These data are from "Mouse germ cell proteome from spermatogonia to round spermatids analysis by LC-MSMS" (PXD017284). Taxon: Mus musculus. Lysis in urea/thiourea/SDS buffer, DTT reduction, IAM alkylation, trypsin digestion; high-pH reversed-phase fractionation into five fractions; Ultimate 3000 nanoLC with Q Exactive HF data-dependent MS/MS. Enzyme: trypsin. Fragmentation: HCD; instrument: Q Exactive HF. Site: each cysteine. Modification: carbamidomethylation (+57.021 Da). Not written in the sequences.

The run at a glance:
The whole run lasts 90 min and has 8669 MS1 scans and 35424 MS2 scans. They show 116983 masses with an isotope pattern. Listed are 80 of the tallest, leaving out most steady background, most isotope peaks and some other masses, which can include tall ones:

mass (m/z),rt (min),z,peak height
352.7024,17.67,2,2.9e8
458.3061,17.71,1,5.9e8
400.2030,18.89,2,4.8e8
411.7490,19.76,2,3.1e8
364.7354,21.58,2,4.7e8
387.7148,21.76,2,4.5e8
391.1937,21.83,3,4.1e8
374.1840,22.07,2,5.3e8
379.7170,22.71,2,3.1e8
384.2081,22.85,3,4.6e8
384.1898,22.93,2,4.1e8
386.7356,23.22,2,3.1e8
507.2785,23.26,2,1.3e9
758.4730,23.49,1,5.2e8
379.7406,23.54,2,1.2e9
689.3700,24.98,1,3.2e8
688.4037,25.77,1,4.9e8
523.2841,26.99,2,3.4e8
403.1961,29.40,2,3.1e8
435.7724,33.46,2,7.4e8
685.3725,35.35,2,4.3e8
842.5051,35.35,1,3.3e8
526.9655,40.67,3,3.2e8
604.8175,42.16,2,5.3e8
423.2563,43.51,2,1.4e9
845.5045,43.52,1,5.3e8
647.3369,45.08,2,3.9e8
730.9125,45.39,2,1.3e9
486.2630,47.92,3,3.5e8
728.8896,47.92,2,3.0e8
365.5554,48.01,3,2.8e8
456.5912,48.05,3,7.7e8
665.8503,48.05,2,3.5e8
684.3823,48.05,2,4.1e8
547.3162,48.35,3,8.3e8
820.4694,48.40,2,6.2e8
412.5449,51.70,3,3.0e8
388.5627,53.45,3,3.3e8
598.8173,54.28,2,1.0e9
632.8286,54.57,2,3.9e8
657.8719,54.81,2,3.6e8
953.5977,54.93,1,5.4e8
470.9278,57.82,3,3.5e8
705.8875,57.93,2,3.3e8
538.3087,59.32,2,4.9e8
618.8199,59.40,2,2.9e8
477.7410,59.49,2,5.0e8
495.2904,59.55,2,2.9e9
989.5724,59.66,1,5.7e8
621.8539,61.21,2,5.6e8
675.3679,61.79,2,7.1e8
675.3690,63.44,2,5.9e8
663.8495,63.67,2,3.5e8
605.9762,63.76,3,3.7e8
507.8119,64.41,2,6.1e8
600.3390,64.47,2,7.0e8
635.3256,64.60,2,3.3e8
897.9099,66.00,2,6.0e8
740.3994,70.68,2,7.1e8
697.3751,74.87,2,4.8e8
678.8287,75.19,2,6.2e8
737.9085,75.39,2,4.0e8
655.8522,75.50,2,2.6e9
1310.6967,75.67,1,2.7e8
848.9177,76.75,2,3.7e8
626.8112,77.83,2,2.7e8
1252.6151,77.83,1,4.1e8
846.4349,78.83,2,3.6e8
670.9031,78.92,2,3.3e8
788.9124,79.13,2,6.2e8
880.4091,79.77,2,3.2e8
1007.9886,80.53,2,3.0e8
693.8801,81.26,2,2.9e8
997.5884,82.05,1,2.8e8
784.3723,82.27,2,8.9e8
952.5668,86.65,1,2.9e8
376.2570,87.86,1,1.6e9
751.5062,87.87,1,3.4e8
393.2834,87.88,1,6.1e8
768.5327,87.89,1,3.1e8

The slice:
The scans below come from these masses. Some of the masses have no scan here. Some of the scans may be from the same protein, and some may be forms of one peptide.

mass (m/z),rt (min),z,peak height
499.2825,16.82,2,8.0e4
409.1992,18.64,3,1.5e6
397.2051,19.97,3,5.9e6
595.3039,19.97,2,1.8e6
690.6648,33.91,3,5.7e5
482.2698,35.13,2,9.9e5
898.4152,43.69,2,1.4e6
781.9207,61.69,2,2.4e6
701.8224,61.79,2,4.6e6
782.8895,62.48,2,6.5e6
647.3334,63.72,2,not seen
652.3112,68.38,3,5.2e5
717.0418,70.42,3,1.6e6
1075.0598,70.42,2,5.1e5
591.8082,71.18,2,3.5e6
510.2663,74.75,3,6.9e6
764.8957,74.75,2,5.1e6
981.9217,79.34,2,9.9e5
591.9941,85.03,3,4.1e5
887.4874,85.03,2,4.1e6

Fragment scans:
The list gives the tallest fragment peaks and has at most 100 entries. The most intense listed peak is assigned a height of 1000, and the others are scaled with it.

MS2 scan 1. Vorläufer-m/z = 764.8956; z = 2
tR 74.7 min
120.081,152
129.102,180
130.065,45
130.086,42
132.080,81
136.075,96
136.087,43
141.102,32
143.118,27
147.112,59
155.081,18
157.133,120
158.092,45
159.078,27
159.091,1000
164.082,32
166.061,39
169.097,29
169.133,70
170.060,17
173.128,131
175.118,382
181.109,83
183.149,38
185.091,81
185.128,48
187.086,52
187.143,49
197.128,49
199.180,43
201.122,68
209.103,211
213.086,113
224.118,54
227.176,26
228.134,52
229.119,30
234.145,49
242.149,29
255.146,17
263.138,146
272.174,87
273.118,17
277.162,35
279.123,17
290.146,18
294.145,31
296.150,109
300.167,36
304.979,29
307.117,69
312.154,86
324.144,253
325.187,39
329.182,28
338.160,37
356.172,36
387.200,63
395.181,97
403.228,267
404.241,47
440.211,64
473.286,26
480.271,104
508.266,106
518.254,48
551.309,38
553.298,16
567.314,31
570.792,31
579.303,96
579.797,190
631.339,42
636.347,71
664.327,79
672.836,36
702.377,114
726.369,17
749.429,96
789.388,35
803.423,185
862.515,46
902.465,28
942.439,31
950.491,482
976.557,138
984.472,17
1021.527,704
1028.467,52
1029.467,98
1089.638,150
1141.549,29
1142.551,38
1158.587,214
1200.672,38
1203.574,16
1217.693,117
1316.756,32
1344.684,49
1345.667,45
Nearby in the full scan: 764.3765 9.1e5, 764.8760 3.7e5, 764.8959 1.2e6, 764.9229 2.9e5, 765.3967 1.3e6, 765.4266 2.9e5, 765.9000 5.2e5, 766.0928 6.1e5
Leading candidate: AIWHAFTALDLDR
Estimated confidence: 99%
From: Switch-associated protein 70 (Swap70, Q6A028)
Annotated peaks: y1 +R at 175.118 | y2 +D at 290.146 | y3 +L at 403.228 | y4 +D at 518.254 | y5 +L at 631.339 | y6 +A at 702.377 | y7 +T at 803.423 | y8 +F at 950.491 | y9 +A at 1021.527 | y10 +H at 1158.587 | y10++ at 579.797 | y11++ +W at 672.836 | b2 +AI at 185.128 | b4 +WH at 508.266 | b5 +A at 579.303 | b6 +F at 726.369 | y1-NH3 at 158.092 | y2-NH3 at 273.118 | y10-H2O++ at 570.792 | y11-NH3++ at 664.327 | a2 at 157.133 | a4 at 480.271 | a5 at 551.309 | HA-CO internal at 181.109 | LD-CO internal at 201.122 | HA internal at 209.103 | LD internal at 229.119 | IW-CO internal at 272.174 | WH-CO internal at 296.150 | IW internal at 300.167 | WH internal at 324.144 | HAF internal at 356.172 | WHA internal at 395.181 | immonium F at 120.081 | immonium W at 159.091
Likely co-fragmented peptide: DPVQLNLLYVQAR [z=2] - b2 at 213.086 | b3 at 312.154 | b4 at 440.211 | b5 at 553.298 | y5 at 636.347 | y6 at 749.429 | y7 at 862.515 | y8 at 976.557 | y9 at 1089.638 | y10 at 1217.693 | y11 at 1316.756

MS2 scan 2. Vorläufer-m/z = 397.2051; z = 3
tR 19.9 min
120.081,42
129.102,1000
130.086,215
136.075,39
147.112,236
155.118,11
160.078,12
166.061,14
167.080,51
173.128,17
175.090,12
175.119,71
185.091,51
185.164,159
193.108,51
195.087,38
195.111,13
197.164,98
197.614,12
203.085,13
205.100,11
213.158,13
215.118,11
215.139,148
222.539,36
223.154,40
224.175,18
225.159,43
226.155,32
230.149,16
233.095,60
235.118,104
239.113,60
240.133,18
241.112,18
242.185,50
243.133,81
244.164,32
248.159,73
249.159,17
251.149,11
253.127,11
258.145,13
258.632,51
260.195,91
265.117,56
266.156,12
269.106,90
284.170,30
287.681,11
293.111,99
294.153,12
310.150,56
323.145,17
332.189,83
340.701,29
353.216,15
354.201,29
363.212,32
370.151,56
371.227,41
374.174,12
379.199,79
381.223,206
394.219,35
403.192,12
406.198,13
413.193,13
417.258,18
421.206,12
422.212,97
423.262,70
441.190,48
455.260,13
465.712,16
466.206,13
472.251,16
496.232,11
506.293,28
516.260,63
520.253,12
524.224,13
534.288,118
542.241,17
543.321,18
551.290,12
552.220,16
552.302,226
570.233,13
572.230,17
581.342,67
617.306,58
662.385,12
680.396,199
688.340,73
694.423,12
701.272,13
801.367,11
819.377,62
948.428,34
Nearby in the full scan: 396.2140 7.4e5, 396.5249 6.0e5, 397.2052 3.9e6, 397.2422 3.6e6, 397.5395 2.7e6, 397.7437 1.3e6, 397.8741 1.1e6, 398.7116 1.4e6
Leading candidate: KLEMATHMTK
Estimated confidence: 99%
From: Switch-associated protein 70 (Swap70, Q6A028)
Annotated peaks: y1 +K at 147.112 | y2 +T at 248.159 | y3 +M at 379.199 | y4 +H at 516.260 | y4++ at 258.632 | y5 +T at 617.306 | y6 +A at 688.340 | y7 +M at 819.377 | y8 +E at 948.428 | b2 +KL at 242.185 | b3 +E at 371.227 | y1-H2O at 129.102 | y1-NH3 at 130.086 | y2-H2O at 230.149 | y7-H2O at 801.367 | y8-H2O++ at 465.712 | y8-NH3++ at 466.206 | b2-H2O at 224.175 | b2-NH3 at 225.159 | b3-H2O at 353.216 | b3-NH3 at 354.201 | ATH internal at 310.150 | THM internal at 370.151 | LEM internal at 374.174 | MATH internal at 441.190

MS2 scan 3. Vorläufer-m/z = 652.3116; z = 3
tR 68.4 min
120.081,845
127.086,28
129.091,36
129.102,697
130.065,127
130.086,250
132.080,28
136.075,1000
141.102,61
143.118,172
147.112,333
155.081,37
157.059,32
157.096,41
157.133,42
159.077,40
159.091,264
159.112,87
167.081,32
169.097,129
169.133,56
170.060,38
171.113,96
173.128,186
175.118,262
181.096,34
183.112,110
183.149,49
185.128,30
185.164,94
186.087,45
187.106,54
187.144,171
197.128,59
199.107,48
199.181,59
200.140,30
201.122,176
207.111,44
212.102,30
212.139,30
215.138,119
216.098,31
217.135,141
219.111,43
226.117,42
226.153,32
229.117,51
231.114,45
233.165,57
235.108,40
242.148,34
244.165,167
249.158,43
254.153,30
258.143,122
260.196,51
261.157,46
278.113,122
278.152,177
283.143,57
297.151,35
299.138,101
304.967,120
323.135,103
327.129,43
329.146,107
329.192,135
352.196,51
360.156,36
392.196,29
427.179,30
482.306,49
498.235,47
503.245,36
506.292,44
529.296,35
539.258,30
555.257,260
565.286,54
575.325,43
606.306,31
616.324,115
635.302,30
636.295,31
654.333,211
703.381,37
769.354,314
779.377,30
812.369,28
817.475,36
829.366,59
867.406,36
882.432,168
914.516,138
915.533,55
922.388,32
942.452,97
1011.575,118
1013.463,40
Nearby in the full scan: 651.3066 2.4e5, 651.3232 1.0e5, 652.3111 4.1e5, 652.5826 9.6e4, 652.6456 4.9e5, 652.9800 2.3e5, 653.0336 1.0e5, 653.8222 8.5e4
Leading candidate: YYKETSGLMLDVGGYMK
Estimated confidence: 99%
From: Phospholysine phosphohistidine inorganic pyrophosphate phosphatase (Lhpp, Q9D7I5)
Annotated peaks: y1 +K at 147.112 | y2 +M at 278.152 | y4 +GY at 498.235 | y5 +G at 555.257 | y6 +V at 654.333 | y7 +D at 769.354 | y8 +L at 882.432 | y9 +M at 1013.463 | b2 +YY at 327.129 | b7 at 829.366 | b8 +L at 942.452 | y1-H2O at 129.102 | y1-NH3 at 130.086 | b3-H2O++ at 219.111 | a2 at 299.138 | SGL internal at 258.143 | GGY internal at 278.113 | DVGG internal at 329.146 | MLD internal at 360.156 | immonium Y at 136.075

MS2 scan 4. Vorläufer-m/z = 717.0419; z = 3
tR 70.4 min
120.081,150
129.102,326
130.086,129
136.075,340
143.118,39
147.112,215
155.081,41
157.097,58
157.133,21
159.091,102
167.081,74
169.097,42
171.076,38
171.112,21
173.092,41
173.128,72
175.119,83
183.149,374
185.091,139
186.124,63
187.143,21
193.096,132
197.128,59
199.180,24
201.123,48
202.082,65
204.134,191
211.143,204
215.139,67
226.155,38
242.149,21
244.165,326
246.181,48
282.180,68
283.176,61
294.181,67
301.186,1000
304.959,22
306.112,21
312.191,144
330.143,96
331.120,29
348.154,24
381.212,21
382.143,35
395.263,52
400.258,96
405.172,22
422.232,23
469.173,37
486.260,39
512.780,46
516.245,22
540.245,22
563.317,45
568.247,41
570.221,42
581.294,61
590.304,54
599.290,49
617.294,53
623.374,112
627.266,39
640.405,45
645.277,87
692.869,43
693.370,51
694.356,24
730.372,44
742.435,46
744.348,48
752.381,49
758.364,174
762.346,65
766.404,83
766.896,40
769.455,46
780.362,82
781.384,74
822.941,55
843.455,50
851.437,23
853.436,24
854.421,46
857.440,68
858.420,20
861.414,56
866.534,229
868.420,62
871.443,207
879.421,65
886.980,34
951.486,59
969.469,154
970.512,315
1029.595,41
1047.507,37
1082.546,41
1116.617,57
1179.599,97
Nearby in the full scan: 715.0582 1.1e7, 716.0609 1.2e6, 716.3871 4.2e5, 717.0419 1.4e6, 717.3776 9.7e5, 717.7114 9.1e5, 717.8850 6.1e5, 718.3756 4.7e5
Leading candidate: SNEGKELLVPLTSSMYVPGK
Estimated confidence: 99%
From: Prefoldin subunit 5 (Pfdn5, Q9WU28)
Annotated peaks: y1 +K at 147.112 | y2 +G at 204.134 | y3 +P at 301.186 | y4 +V at 400.258 | y5 +Y at 563.317 | y6 +M at 694.356 | y7 +S at 781.384 | y8 +S at 868.420 | y9 +T at 969.469 | y10 +L at 1082.546 | y11 +P at 1179.599 | y11++ at 590.304 | b2 +SN at 202.082 | b3 +E at 331.120 | b5 +GK at 516.245 | b6 +E at 645.277 | b7 +L at 758.364 | b8 +L at 871.443 | b9 +V at 970.512 | y1-H2O at 129.102 | y1-NH3 at 130.086 | y2-H2O at 186.124 | y3-H2O at 283.176 | y11-H2O++ at 581.294 | b6-H2O at 627.266 | b8-H2O at 853.436 | b8-NH3 at 854.421 | a7 at 730.372 | a8 at 843.455 | PG internal at 155.081 | PL-CO internal at 183.149 | LT-CO internal at 187.143 | VP internal at 197.128 | PL internal at 211.143 | LT internal at 215.139 | PLT-H2O internal at 294.181 | SSM internal at 306.112 | PLT internal at 312.191 | SMY internal at 382.143 | SSMY internal at 469.173 | PLTSSM internal at 617.294 | immonium Y at 136.075

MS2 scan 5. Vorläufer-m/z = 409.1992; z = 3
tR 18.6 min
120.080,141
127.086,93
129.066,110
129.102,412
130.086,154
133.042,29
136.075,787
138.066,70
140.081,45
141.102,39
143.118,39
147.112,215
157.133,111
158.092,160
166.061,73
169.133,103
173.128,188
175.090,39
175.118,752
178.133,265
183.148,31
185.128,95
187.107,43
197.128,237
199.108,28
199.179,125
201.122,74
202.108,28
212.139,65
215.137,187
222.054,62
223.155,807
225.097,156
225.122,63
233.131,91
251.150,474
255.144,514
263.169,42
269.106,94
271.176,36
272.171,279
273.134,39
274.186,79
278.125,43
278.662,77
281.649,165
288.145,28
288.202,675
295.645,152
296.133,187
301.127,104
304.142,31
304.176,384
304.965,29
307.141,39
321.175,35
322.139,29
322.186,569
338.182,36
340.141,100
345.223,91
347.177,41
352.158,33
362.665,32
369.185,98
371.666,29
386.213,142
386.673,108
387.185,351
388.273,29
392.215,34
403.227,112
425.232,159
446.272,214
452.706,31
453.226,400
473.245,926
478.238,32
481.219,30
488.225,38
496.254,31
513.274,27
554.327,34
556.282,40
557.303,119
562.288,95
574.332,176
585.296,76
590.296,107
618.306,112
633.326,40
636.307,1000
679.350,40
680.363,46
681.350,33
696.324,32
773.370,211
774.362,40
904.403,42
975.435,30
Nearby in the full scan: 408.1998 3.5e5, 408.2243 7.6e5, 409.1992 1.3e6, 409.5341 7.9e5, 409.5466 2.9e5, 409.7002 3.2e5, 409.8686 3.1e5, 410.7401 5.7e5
Leading candidate: HIAMHYSNPR
Estimated confidence: 99%
From: RNA-binding protein 5 (Rbm5, Q91YE7)
Annotated peaks: y1 +R at 175.118 | y2 +P at 272.171 | y3 +N at 386.213 | y4 +S at 473.245 | y5 +Y at 636.307 | y6 +H at 773.370 | y6++ at 387.185 | y7 +M at 904.403 | y7++ at 452.706 | y8 +A at 975.435 | y8++ at 488.225 | b2 +HI at 251.150 | b3 +A at 322.186 | b4 +M at 453.226 | b5++ +H at 295.645 | y1-NH3 at 158.092 | y2-NH3 at 255.144 | y3-NH3 at 369.185 | b3-H2O at 304.176 | a2 at 223.155 | a4 at 425.232 | IA-CO internal at 157.133 | IA internal at 185.128 | MH internal at 269.106 | HY-CO internal at 273.134 | HY internal at 301.127 | AMH internal at 340.141 | immonium Y at 136.075

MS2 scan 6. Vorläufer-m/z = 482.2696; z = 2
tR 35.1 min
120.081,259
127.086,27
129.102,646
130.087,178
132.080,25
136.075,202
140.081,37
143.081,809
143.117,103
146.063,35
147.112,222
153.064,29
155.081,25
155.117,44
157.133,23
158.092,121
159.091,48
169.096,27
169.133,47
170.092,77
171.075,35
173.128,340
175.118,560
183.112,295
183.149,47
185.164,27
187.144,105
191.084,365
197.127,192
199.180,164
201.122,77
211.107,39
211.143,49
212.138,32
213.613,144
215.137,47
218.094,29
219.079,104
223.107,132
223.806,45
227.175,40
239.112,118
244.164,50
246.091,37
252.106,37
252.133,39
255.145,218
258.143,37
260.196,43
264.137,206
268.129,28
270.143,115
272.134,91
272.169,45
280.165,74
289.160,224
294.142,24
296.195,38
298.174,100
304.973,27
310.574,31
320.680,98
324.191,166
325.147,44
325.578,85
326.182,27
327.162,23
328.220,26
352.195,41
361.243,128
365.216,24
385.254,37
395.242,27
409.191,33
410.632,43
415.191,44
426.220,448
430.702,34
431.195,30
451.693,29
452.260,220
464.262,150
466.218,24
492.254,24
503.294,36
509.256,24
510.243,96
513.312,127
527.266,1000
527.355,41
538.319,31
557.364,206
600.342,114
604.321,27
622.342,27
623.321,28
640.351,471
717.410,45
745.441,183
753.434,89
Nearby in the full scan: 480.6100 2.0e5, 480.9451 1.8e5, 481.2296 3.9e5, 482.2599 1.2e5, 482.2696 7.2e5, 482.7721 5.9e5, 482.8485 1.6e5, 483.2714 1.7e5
Leading candidate: [Gln->pyro-Glu]-QVLLTHNR
Estimated confidence: 99%
From: NEDD4-like E3 ubiquitin-protein ligase WWP1 (Wwp1, Q8BZZ3)
Annotated peaks: y1 +R at 175.118 | y2 +N at 289.160 | y3 +H at 426.220 | y4 +T at 527.266 | y4++ at 264.137 | y5 +L at 640.351 | y5++ at 320.680 | y6 +L at 753.434 | b2 +[Gln->pyro-Glu]-QV at 211.107 | b3 +L at 324.191 | b5 +LT at 538.319 | y1-NH3 at 158.092 | y2-NH3 at 272.134 | y3-NH3 at 409.191 | y4-H2O at 509.256 | y4-NH3 at 510.243 | y5-H2O at 622.342 | y5-NH3 at 623.321 | a2 at 183.112 | a3 at 296.195 | LLT internal at 328.220 | LTH internal at 352.195

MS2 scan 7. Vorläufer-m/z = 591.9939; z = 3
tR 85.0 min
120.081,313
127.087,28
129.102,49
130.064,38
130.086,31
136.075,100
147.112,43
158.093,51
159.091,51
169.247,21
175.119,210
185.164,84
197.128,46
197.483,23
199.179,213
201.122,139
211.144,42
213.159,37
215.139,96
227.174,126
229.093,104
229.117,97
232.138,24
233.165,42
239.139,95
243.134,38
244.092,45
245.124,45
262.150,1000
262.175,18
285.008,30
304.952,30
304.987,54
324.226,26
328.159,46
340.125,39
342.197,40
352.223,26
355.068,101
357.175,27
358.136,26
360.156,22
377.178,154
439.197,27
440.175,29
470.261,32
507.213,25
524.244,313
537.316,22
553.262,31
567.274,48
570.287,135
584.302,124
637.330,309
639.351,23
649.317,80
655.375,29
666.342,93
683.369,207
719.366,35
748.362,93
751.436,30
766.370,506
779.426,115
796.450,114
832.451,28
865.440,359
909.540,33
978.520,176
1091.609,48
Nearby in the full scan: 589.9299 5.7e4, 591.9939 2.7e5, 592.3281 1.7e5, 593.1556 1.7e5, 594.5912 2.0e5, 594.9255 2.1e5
Leading candidate: ILENNVLLVELFDSR
Estimated confidence: 99%
From: RING finger protein 17 (Rnf17, Q99MV7)
Annotated peaks: y1 +R at 175.119 | y2 +S at 262.150 | y3 +D at 377.178 | y4 +F at 524.244 | y5 +L at 637.330 | y6 +E at 766.370 | y7 +V at 865.440 | y8 +L at 978.520 | y9 +L at 1091.609 | b2 +IL at 227.174 | b4 +EN at 470.261 | b5 +N at 584.302 | b6 +V at 683.369 | b7 +L at 796.450 | b8 +L at 909.540 | y1-NH3 at 158.093 | y2-NH3 at 245.124 | y4-NH3 at 507.213 | y6-H2O at 748.362 | b5-NH3 at 567.274 | b6-NH3 at 666.342 | b7-NH3 at 779.426 | a2 at 199.179 | a6 at 655.375 | VL-CO internal at 185.164 | VE-CO internal at 201.122 | VL internal at 213.159 | LE-CO internal at 215.139 | NN internal at 229.093 | VE internal at 229.117 | LE internal at 243.134 | EN internal at 244.092 | NNV internal at 328.159 | ENN-H2O internal at 340.125 | LEN internal at 357.175 | ENN internal at 358.136 | immonium F at 120.081

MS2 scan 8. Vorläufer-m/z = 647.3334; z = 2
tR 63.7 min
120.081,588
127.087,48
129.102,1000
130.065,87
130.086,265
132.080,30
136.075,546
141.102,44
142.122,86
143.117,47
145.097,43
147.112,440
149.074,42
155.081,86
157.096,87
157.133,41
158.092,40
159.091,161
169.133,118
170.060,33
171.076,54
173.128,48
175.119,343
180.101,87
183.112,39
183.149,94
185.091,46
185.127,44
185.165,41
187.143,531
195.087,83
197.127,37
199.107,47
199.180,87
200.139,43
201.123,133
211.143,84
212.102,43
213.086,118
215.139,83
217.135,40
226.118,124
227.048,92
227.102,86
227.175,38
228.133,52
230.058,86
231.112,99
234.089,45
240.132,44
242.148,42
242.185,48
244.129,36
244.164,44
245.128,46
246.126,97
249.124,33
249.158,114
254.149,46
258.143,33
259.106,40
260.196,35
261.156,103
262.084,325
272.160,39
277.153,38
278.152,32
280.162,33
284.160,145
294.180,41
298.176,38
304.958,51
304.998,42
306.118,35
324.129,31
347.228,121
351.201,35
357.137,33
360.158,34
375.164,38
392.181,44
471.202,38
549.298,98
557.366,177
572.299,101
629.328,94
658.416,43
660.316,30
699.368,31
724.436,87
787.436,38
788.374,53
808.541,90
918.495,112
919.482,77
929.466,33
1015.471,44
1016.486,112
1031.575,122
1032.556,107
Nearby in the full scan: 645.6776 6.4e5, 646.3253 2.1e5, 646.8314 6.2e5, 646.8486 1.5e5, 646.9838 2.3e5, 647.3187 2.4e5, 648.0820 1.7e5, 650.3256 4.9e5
Leading candidate: TCLMETPLSLK picked at isotope +1
Estimated confidence: 99%
From: Histone-lysine N-methyltransferase SETDB2 (Setdb2, Q8C267)
Annotated peaks: y1 +K at 147.112 | y2 +L at 260.196 | y3 +S at 347.228 | y5 +PL at 557.366 | y6 +T at 658.416 | y8 +ME at 918.495 | y9 +L at 1031.575 | b2 +TC at 262.084 | b3 +L at 375.164 | y1-H2O at 129.102 | y1-NH3 at 130.086 | y2-H2O at 242.185 | a2 at 234.089

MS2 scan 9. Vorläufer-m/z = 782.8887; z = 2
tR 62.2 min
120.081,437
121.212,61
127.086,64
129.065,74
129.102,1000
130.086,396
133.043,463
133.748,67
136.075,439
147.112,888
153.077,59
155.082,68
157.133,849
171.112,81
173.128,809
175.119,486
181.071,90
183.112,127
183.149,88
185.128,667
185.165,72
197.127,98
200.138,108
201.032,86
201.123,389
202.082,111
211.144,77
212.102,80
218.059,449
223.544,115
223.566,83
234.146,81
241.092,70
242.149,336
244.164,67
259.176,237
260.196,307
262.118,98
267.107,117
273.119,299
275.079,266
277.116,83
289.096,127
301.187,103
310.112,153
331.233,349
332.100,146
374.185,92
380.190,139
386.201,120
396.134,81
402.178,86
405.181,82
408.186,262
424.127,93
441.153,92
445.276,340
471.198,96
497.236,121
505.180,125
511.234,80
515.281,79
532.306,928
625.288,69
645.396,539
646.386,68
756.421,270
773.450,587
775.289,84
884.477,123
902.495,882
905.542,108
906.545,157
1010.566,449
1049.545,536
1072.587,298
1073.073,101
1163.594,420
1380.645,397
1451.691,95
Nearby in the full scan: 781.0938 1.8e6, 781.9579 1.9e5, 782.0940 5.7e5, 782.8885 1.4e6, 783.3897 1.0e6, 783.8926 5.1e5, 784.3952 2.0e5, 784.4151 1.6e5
Leading candidate: IAGCNFEQLSNAIK
Estimated confidence: 99%
From: RING finger protein 17 (Rnf17, Q99MV7)
Annotated peaks: y1 +K at 147.112 | y2 +I at 260.196 | y3 +A at 331.233 | y4 +N at 445.276 | y5 +S at 532.306 | y6 +L at 645.396 | y7 +Q at 773.450 | y8 +E at 902.495 | y9 +F at 1049.545 | y10 +N at 1163.594 | y12 +GC at 1380.645 | y13 +A at 1451.691 | b2 +IA at 185.128 | b3 +G at 242.149 | b4 +C at 402.178 | y1-H2O at 129.102 | y1-NH3 at 130.086 | y5-NH3 at 515.281 | y7-NH3 at 756.421 | y8-H2O at 884.477 | a2 at 157.133 | a4 at 374.185 | AG internal at 129.065 | LS-CO internal at 173.128 | LS-H2O internal at 183.112 | LS internal at 201.123 | SN internal at 202.082 | GC internal at 218.059 | NF internal at 262.118 | SNA internal at 273.119 | CN internal at 275.079 | FE internal at 277.116 | AGC internal at 289.096 | GCN internal at 332.100 | LSNA internal at 386.201 | immonium F at 120.081 | immonium C(cam) at 133.043

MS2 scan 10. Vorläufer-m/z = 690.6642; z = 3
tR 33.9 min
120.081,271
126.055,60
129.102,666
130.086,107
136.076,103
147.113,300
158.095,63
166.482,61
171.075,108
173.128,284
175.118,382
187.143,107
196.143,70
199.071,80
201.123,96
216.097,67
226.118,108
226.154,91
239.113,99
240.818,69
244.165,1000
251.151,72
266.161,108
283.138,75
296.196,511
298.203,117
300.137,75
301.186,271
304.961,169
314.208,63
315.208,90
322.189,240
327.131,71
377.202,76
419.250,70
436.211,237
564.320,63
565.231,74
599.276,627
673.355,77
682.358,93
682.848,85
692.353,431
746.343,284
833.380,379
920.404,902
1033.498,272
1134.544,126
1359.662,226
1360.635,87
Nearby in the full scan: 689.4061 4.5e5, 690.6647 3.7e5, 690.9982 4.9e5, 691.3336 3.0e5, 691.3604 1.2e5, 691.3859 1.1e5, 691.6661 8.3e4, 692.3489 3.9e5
Leading candidate: ESQTHKPQTLSSFYSSSR
Estimated confidence: 99%
From: Zinc finger SWIM domain-containing protein 8 (Zswim8, Q3UHH1)
Annotated peaks: y1 +R at 175.118 | y4 +SSS at 436.211 | y5 +Y at 599.276 | y5++ at 300.137 | y6 +F at 746.343 | y7 +S at 833.380 | y8 +S at 920.404 | y9 +L at 1033.498 | y10 +T at 1134.544 | y12 +PQ at 1359.662 | y1-NH3 at 158.095 | b2-H2O at 199.071 | b3-H2O at 327.131 | b5-H2O at 565.231 | LS-CO internal at 173.128 | LS internal at 201.123 | SQ internal at 216.097 | PQ internal at 226.118 | KP internal at 226.154 | TH internal at 239.113 | HK internal at 266.161 | immonium F at 120.081 | immonium Y at 136.076

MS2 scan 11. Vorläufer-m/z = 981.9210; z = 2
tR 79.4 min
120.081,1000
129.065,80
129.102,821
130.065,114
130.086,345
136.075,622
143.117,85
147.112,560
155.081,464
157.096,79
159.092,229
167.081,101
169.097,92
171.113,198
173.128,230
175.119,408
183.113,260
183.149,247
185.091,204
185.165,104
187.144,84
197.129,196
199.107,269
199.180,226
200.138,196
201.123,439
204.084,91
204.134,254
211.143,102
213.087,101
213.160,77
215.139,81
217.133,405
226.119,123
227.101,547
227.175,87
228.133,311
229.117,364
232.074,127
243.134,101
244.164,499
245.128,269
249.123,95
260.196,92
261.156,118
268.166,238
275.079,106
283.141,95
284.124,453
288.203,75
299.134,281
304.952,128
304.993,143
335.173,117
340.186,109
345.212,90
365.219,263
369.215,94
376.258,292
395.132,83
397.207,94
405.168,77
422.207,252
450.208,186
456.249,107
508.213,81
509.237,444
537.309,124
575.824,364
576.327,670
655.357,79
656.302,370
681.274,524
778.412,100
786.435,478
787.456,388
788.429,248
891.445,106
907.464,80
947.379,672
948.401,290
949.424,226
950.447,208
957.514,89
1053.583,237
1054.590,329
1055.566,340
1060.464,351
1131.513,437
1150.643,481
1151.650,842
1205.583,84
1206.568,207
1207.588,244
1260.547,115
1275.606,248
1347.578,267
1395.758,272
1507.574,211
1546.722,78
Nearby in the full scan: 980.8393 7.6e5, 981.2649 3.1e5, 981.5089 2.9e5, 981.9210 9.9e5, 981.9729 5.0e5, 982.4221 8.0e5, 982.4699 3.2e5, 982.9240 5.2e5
Leading candidate: LDINCSEAICMFSSMGK
Estimated confidence: 99%
From: RING finger protein 17 (Rnf17, Q99MV7)
Annotated peaks: y1 +K at 147.112 | y2 +G at 204.134 | y3 +M at 335.173 | y4 +S at 422.207 | y5 +S at 509.237 | y6 +F at 656.302 | y8 +CM at 947.379 | y9 +I at 1060.464 | y10 +A at 1131.513 | y11 +E at 1260.547 | y12 +S at 1347.578 | b2 +LD at 229.117 | b4 +IN at 456.249 | y1-H2O at 129.102 | y1-NH3 at 130.086 | a2 at 201.123 | immonium F at 120.081

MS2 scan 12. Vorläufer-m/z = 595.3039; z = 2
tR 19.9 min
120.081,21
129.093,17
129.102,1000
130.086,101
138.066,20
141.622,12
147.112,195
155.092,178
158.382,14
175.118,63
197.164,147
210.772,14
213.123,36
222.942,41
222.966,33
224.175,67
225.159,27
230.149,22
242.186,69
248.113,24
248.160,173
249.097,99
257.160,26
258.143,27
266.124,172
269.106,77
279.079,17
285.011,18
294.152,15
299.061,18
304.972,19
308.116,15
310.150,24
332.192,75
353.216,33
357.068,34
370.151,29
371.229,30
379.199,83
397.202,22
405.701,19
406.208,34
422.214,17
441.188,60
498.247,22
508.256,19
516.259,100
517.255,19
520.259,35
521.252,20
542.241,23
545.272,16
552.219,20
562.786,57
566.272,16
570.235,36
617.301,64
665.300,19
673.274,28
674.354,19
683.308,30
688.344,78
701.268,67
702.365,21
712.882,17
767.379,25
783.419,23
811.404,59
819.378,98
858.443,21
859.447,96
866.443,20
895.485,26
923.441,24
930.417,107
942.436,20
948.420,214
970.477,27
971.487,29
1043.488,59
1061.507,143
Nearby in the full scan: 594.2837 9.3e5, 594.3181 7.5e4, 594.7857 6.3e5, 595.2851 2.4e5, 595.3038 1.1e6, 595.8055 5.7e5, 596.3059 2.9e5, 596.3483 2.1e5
The same neutral mass as scan 2, at another charge and at about the same time. Shared peaks include scan 2's y1, y2, y3, y4, y5, y6, y7 and y8.
Leading candidate: KLEMATHMTK
Estimated confidence: 99%
From: Switch-associated protein 70 (Swap70, Q6A028)
Annotated peaks: y1 +K at 147.112 | y2 +T at 248.160 | y3 +M at 379.199 | y4 +H at 516.259 | y5 +T at 617.301 | y6 +A at 688.344 | y7 +M at 819.378 | y8 +E at 948.420 | y9 +L at 1061.507 | b2 +KL at 242.186 | b3 +E at 371.229 | b6 +MAT at 674.354 | b7 +H at 811.404 | b7++ at 406.208 | b8 +M at 942.436 | b9 +T at 1043.488 | y1-H2O at 129.102 | y1-NH3 at 130.086 | y2-H2O at 230.149 | y4-H2O at 498.247 | y8-H2O at 930.417 | b2-H2O at 224.175 | b2-NH3 at 225.159 | b3-H2O at 353.216 | b7-H2O++ at 397.202 | a7 at 783.419 | ATH internal at 310.150 | THM internal at 370.151 | MATH internal at 441.188

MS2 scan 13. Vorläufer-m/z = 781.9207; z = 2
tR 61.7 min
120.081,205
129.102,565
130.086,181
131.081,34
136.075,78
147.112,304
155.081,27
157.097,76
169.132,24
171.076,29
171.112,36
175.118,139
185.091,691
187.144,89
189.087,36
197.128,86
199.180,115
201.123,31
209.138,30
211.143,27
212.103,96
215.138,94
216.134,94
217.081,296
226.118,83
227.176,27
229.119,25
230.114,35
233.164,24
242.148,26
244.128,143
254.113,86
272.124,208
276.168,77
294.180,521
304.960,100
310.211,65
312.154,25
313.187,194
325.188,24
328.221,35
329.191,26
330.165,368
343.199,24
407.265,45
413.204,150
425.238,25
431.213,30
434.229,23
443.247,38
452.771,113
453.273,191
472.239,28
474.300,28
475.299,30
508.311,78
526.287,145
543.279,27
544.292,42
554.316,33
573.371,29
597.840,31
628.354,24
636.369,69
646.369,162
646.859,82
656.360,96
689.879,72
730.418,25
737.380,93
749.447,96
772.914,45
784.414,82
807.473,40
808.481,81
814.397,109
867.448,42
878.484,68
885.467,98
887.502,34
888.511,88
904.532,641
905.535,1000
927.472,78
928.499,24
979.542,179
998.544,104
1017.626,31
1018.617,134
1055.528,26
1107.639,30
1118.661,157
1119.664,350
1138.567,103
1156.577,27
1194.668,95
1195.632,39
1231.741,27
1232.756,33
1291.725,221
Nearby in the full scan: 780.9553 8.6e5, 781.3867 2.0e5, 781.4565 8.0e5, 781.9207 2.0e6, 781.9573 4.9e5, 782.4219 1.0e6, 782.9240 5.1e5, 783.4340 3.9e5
Leading candidate: [Acetyl]-AASPSKTEIQTIFK
Estimated confidence: 99%
From: ADP-ribosylation factor GTPase-activating protein 2 (Arfgap2, Q99K28)
Annotated peaks: y1 +K at 147.112 | y2 +F at 294.180 | y3 +I at 407.265 | y4 +T at 508.311 | y5 +Q at 636.369 | y6 +I at 749.447 | y7 +E at 878.484 | y8 +T at 979.542 | y9 +K at 1107.639 | y9++ at 554.316 | y10 +S at 1194.668 | y10++ at 597.840 | y11 +P at 1291.725 | y11++ at 646.369 | y12++ +S at 689.879 | b2 +[Acetyl]-AA at 185.091 | b3 +S at 272.124 | b8 at 814.397 | b9 +I at 927.472 | b10 +Q at 1055.528 | b11 +T at 1156.577 | y1-H2O at 129.102 | y1-NH3 at 130.086 | y2-H2O at 276.168 | b3-H2O at 254.113 | b11-H2O at 1138.567 | a2 at 157.097 | a3 at 244.128 | prec-H2O++ at 772.914 | PSK internal at 313.187 | IQT-H2O internal at 325.188 | IQT internal at 343.199 | TEIQ internal at 472.239 | PSKTE internal at 543.279 | PSKTEI internal at 656.360 | immonium F at 120.081
Likely co-fragmented peptide: TDLITLPPHVTVVR [z=2] - y1 at 175.118 | b2 at 217.081 | b3 at 330.165 | b4 at 443.247 | y4 at 474.300 | b5 at 544.292 | y5 at 573.371 | y8 at 904.532 | y10 at 1118.661 | y11 at 1231.741

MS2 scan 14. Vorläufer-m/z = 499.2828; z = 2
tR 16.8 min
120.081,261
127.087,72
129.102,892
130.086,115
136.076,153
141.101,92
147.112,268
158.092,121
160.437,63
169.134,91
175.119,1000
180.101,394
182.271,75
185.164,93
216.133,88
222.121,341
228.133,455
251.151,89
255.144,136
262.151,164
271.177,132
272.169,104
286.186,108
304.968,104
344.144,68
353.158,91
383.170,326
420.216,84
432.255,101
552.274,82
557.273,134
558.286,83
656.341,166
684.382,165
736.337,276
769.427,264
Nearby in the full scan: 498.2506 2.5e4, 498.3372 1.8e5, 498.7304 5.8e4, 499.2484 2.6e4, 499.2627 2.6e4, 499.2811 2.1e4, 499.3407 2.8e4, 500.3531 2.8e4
Leading candidate: not identified

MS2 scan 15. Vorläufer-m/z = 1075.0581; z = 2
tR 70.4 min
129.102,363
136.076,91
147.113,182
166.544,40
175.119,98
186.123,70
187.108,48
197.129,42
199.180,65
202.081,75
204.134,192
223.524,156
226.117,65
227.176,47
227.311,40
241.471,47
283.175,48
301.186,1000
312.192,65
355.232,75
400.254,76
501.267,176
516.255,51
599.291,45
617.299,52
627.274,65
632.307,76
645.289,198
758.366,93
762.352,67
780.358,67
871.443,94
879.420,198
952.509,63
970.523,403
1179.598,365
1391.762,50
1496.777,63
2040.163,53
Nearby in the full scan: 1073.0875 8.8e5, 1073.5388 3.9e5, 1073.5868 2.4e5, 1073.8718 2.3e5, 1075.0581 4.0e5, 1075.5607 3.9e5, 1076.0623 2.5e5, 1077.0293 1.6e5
The same neutral mass as scan 4, at another charge and at about the same time. The peaks in common include that scan's b7, b8, b9, y1, y2, y3, y4 and y11.
Leading candidate: SNEGKELLVPLTSSMYVPGK
Estimated confidence: 90%
From: Prefoldin subunit 5 (Pfdn5, Q9WU28)
Annotated peaks: y1 +K at 147.113 | y2 +G at 204.134 | y3 +P at 301.186 | y4 +V at 400.254 | y11 at 1179.598 | y13 +LV at 1391.762 | b2 +SN at 202.081 | b6 at 645.289 | b7 +L at 758.366 | b8 +L at 871.443 | b9 +V at 970.523 | y1-H2O at 129.102 | y2-H2O at 186.123 | y2-NH3 at 187.108 | y3-H2O at 283.175 | b6-H2O at 627.274 | b9-H2O at 952.509 | VP internal at 197.129 | LL-CO internal at 199.180 | LL internal at 227.176 | PLT internal at 312.192 | PLTSSM internal at 617.299 | immonium Y at 136.076

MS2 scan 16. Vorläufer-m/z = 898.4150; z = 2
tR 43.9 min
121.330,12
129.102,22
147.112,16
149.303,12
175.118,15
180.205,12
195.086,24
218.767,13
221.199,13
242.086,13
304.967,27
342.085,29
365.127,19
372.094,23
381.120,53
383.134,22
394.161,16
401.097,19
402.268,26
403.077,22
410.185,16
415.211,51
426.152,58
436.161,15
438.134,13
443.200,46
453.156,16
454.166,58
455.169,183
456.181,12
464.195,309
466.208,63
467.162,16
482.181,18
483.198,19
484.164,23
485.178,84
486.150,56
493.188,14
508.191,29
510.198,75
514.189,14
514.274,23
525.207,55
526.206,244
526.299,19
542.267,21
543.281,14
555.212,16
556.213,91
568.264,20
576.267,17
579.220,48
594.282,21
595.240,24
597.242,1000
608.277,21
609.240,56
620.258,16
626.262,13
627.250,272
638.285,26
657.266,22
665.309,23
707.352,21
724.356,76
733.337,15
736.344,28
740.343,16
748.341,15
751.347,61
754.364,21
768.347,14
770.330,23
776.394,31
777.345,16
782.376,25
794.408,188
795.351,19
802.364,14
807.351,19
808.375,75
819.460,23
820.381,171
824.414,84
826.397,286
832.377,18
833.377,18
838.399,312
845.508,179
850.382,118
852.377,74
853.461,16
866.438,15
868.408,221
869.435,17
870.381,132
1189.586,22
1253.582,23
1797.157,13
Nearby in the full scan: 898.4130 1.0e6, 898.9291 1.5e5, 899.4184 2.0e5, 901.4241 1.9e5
Leading candidate: unassigned

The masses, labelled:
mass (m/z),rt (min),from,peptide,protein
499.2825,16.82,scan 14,unknown,-
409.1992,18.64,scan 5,HIAMHYSNPR,Rbm5
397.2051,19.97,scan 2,KLEMATHMTK,Swap70
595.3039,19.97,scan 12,KLEMATHMTK,Swap70
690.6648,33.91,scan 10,ESQTHKPQTLSSFYSSSR,Zswim8
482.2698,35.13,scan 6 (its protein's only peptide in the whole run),[Gln->pyro-Glu]-QVLLTHNR,Wwp1 (rests on one peptide)
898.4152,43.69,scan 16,unknown,-
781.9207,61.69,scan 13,[Acetyl]-AASPSKTEIQTIFK,Arfgap2
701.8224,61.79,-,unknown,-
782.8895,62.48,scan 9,IAGCNFEQLSNAIK,Rnf17
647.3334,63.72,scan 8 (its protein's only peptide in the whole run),TCLMETPLSLK picked at isotope +1,Setdb2 (rests on one peptide)
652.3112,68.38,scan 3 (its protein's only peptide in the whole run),YYKETSGLMLDVGGYMK,Lhpp (rests on one peptide)
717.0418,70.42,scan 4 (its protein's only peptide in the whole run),SNEGKELLVPLTSSMYVPGK,Pfdn5 (rests on one peptide)
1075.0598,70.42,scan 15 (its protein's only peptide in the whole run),SNEGKELLVPLTSSMYVPGK,Pfdn5 (rests on one peptide)
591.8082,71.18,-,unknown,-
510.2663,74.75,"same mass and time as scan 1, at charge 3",AIWHAFTALDLDR,Swap70
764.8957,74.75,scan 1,AIWHAFTALDLDR,Swap70
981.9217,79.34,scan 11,LDINCSEAICMFSSMGK,Rnf17
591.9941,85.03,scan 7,ILENNVLLVELFDSR,Rnf17
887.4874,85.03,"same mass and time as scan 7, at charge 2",ILENNVLLVELFDSR,Rnf17

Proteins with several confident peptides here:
- Scans 1, 2 and 12: 2 peptides of Switch-associated protein 70 (Swap70, Q6A028). These scans cover residues 11-23 and 523-532 of its 585 residues.
- Scans 7, 9 and 11: 3 peptides of RING finger protein 17 (Rnf17, Q99MV7). These scans cover residues 152-165, 283-299 and 853-867 of its 1640 residues.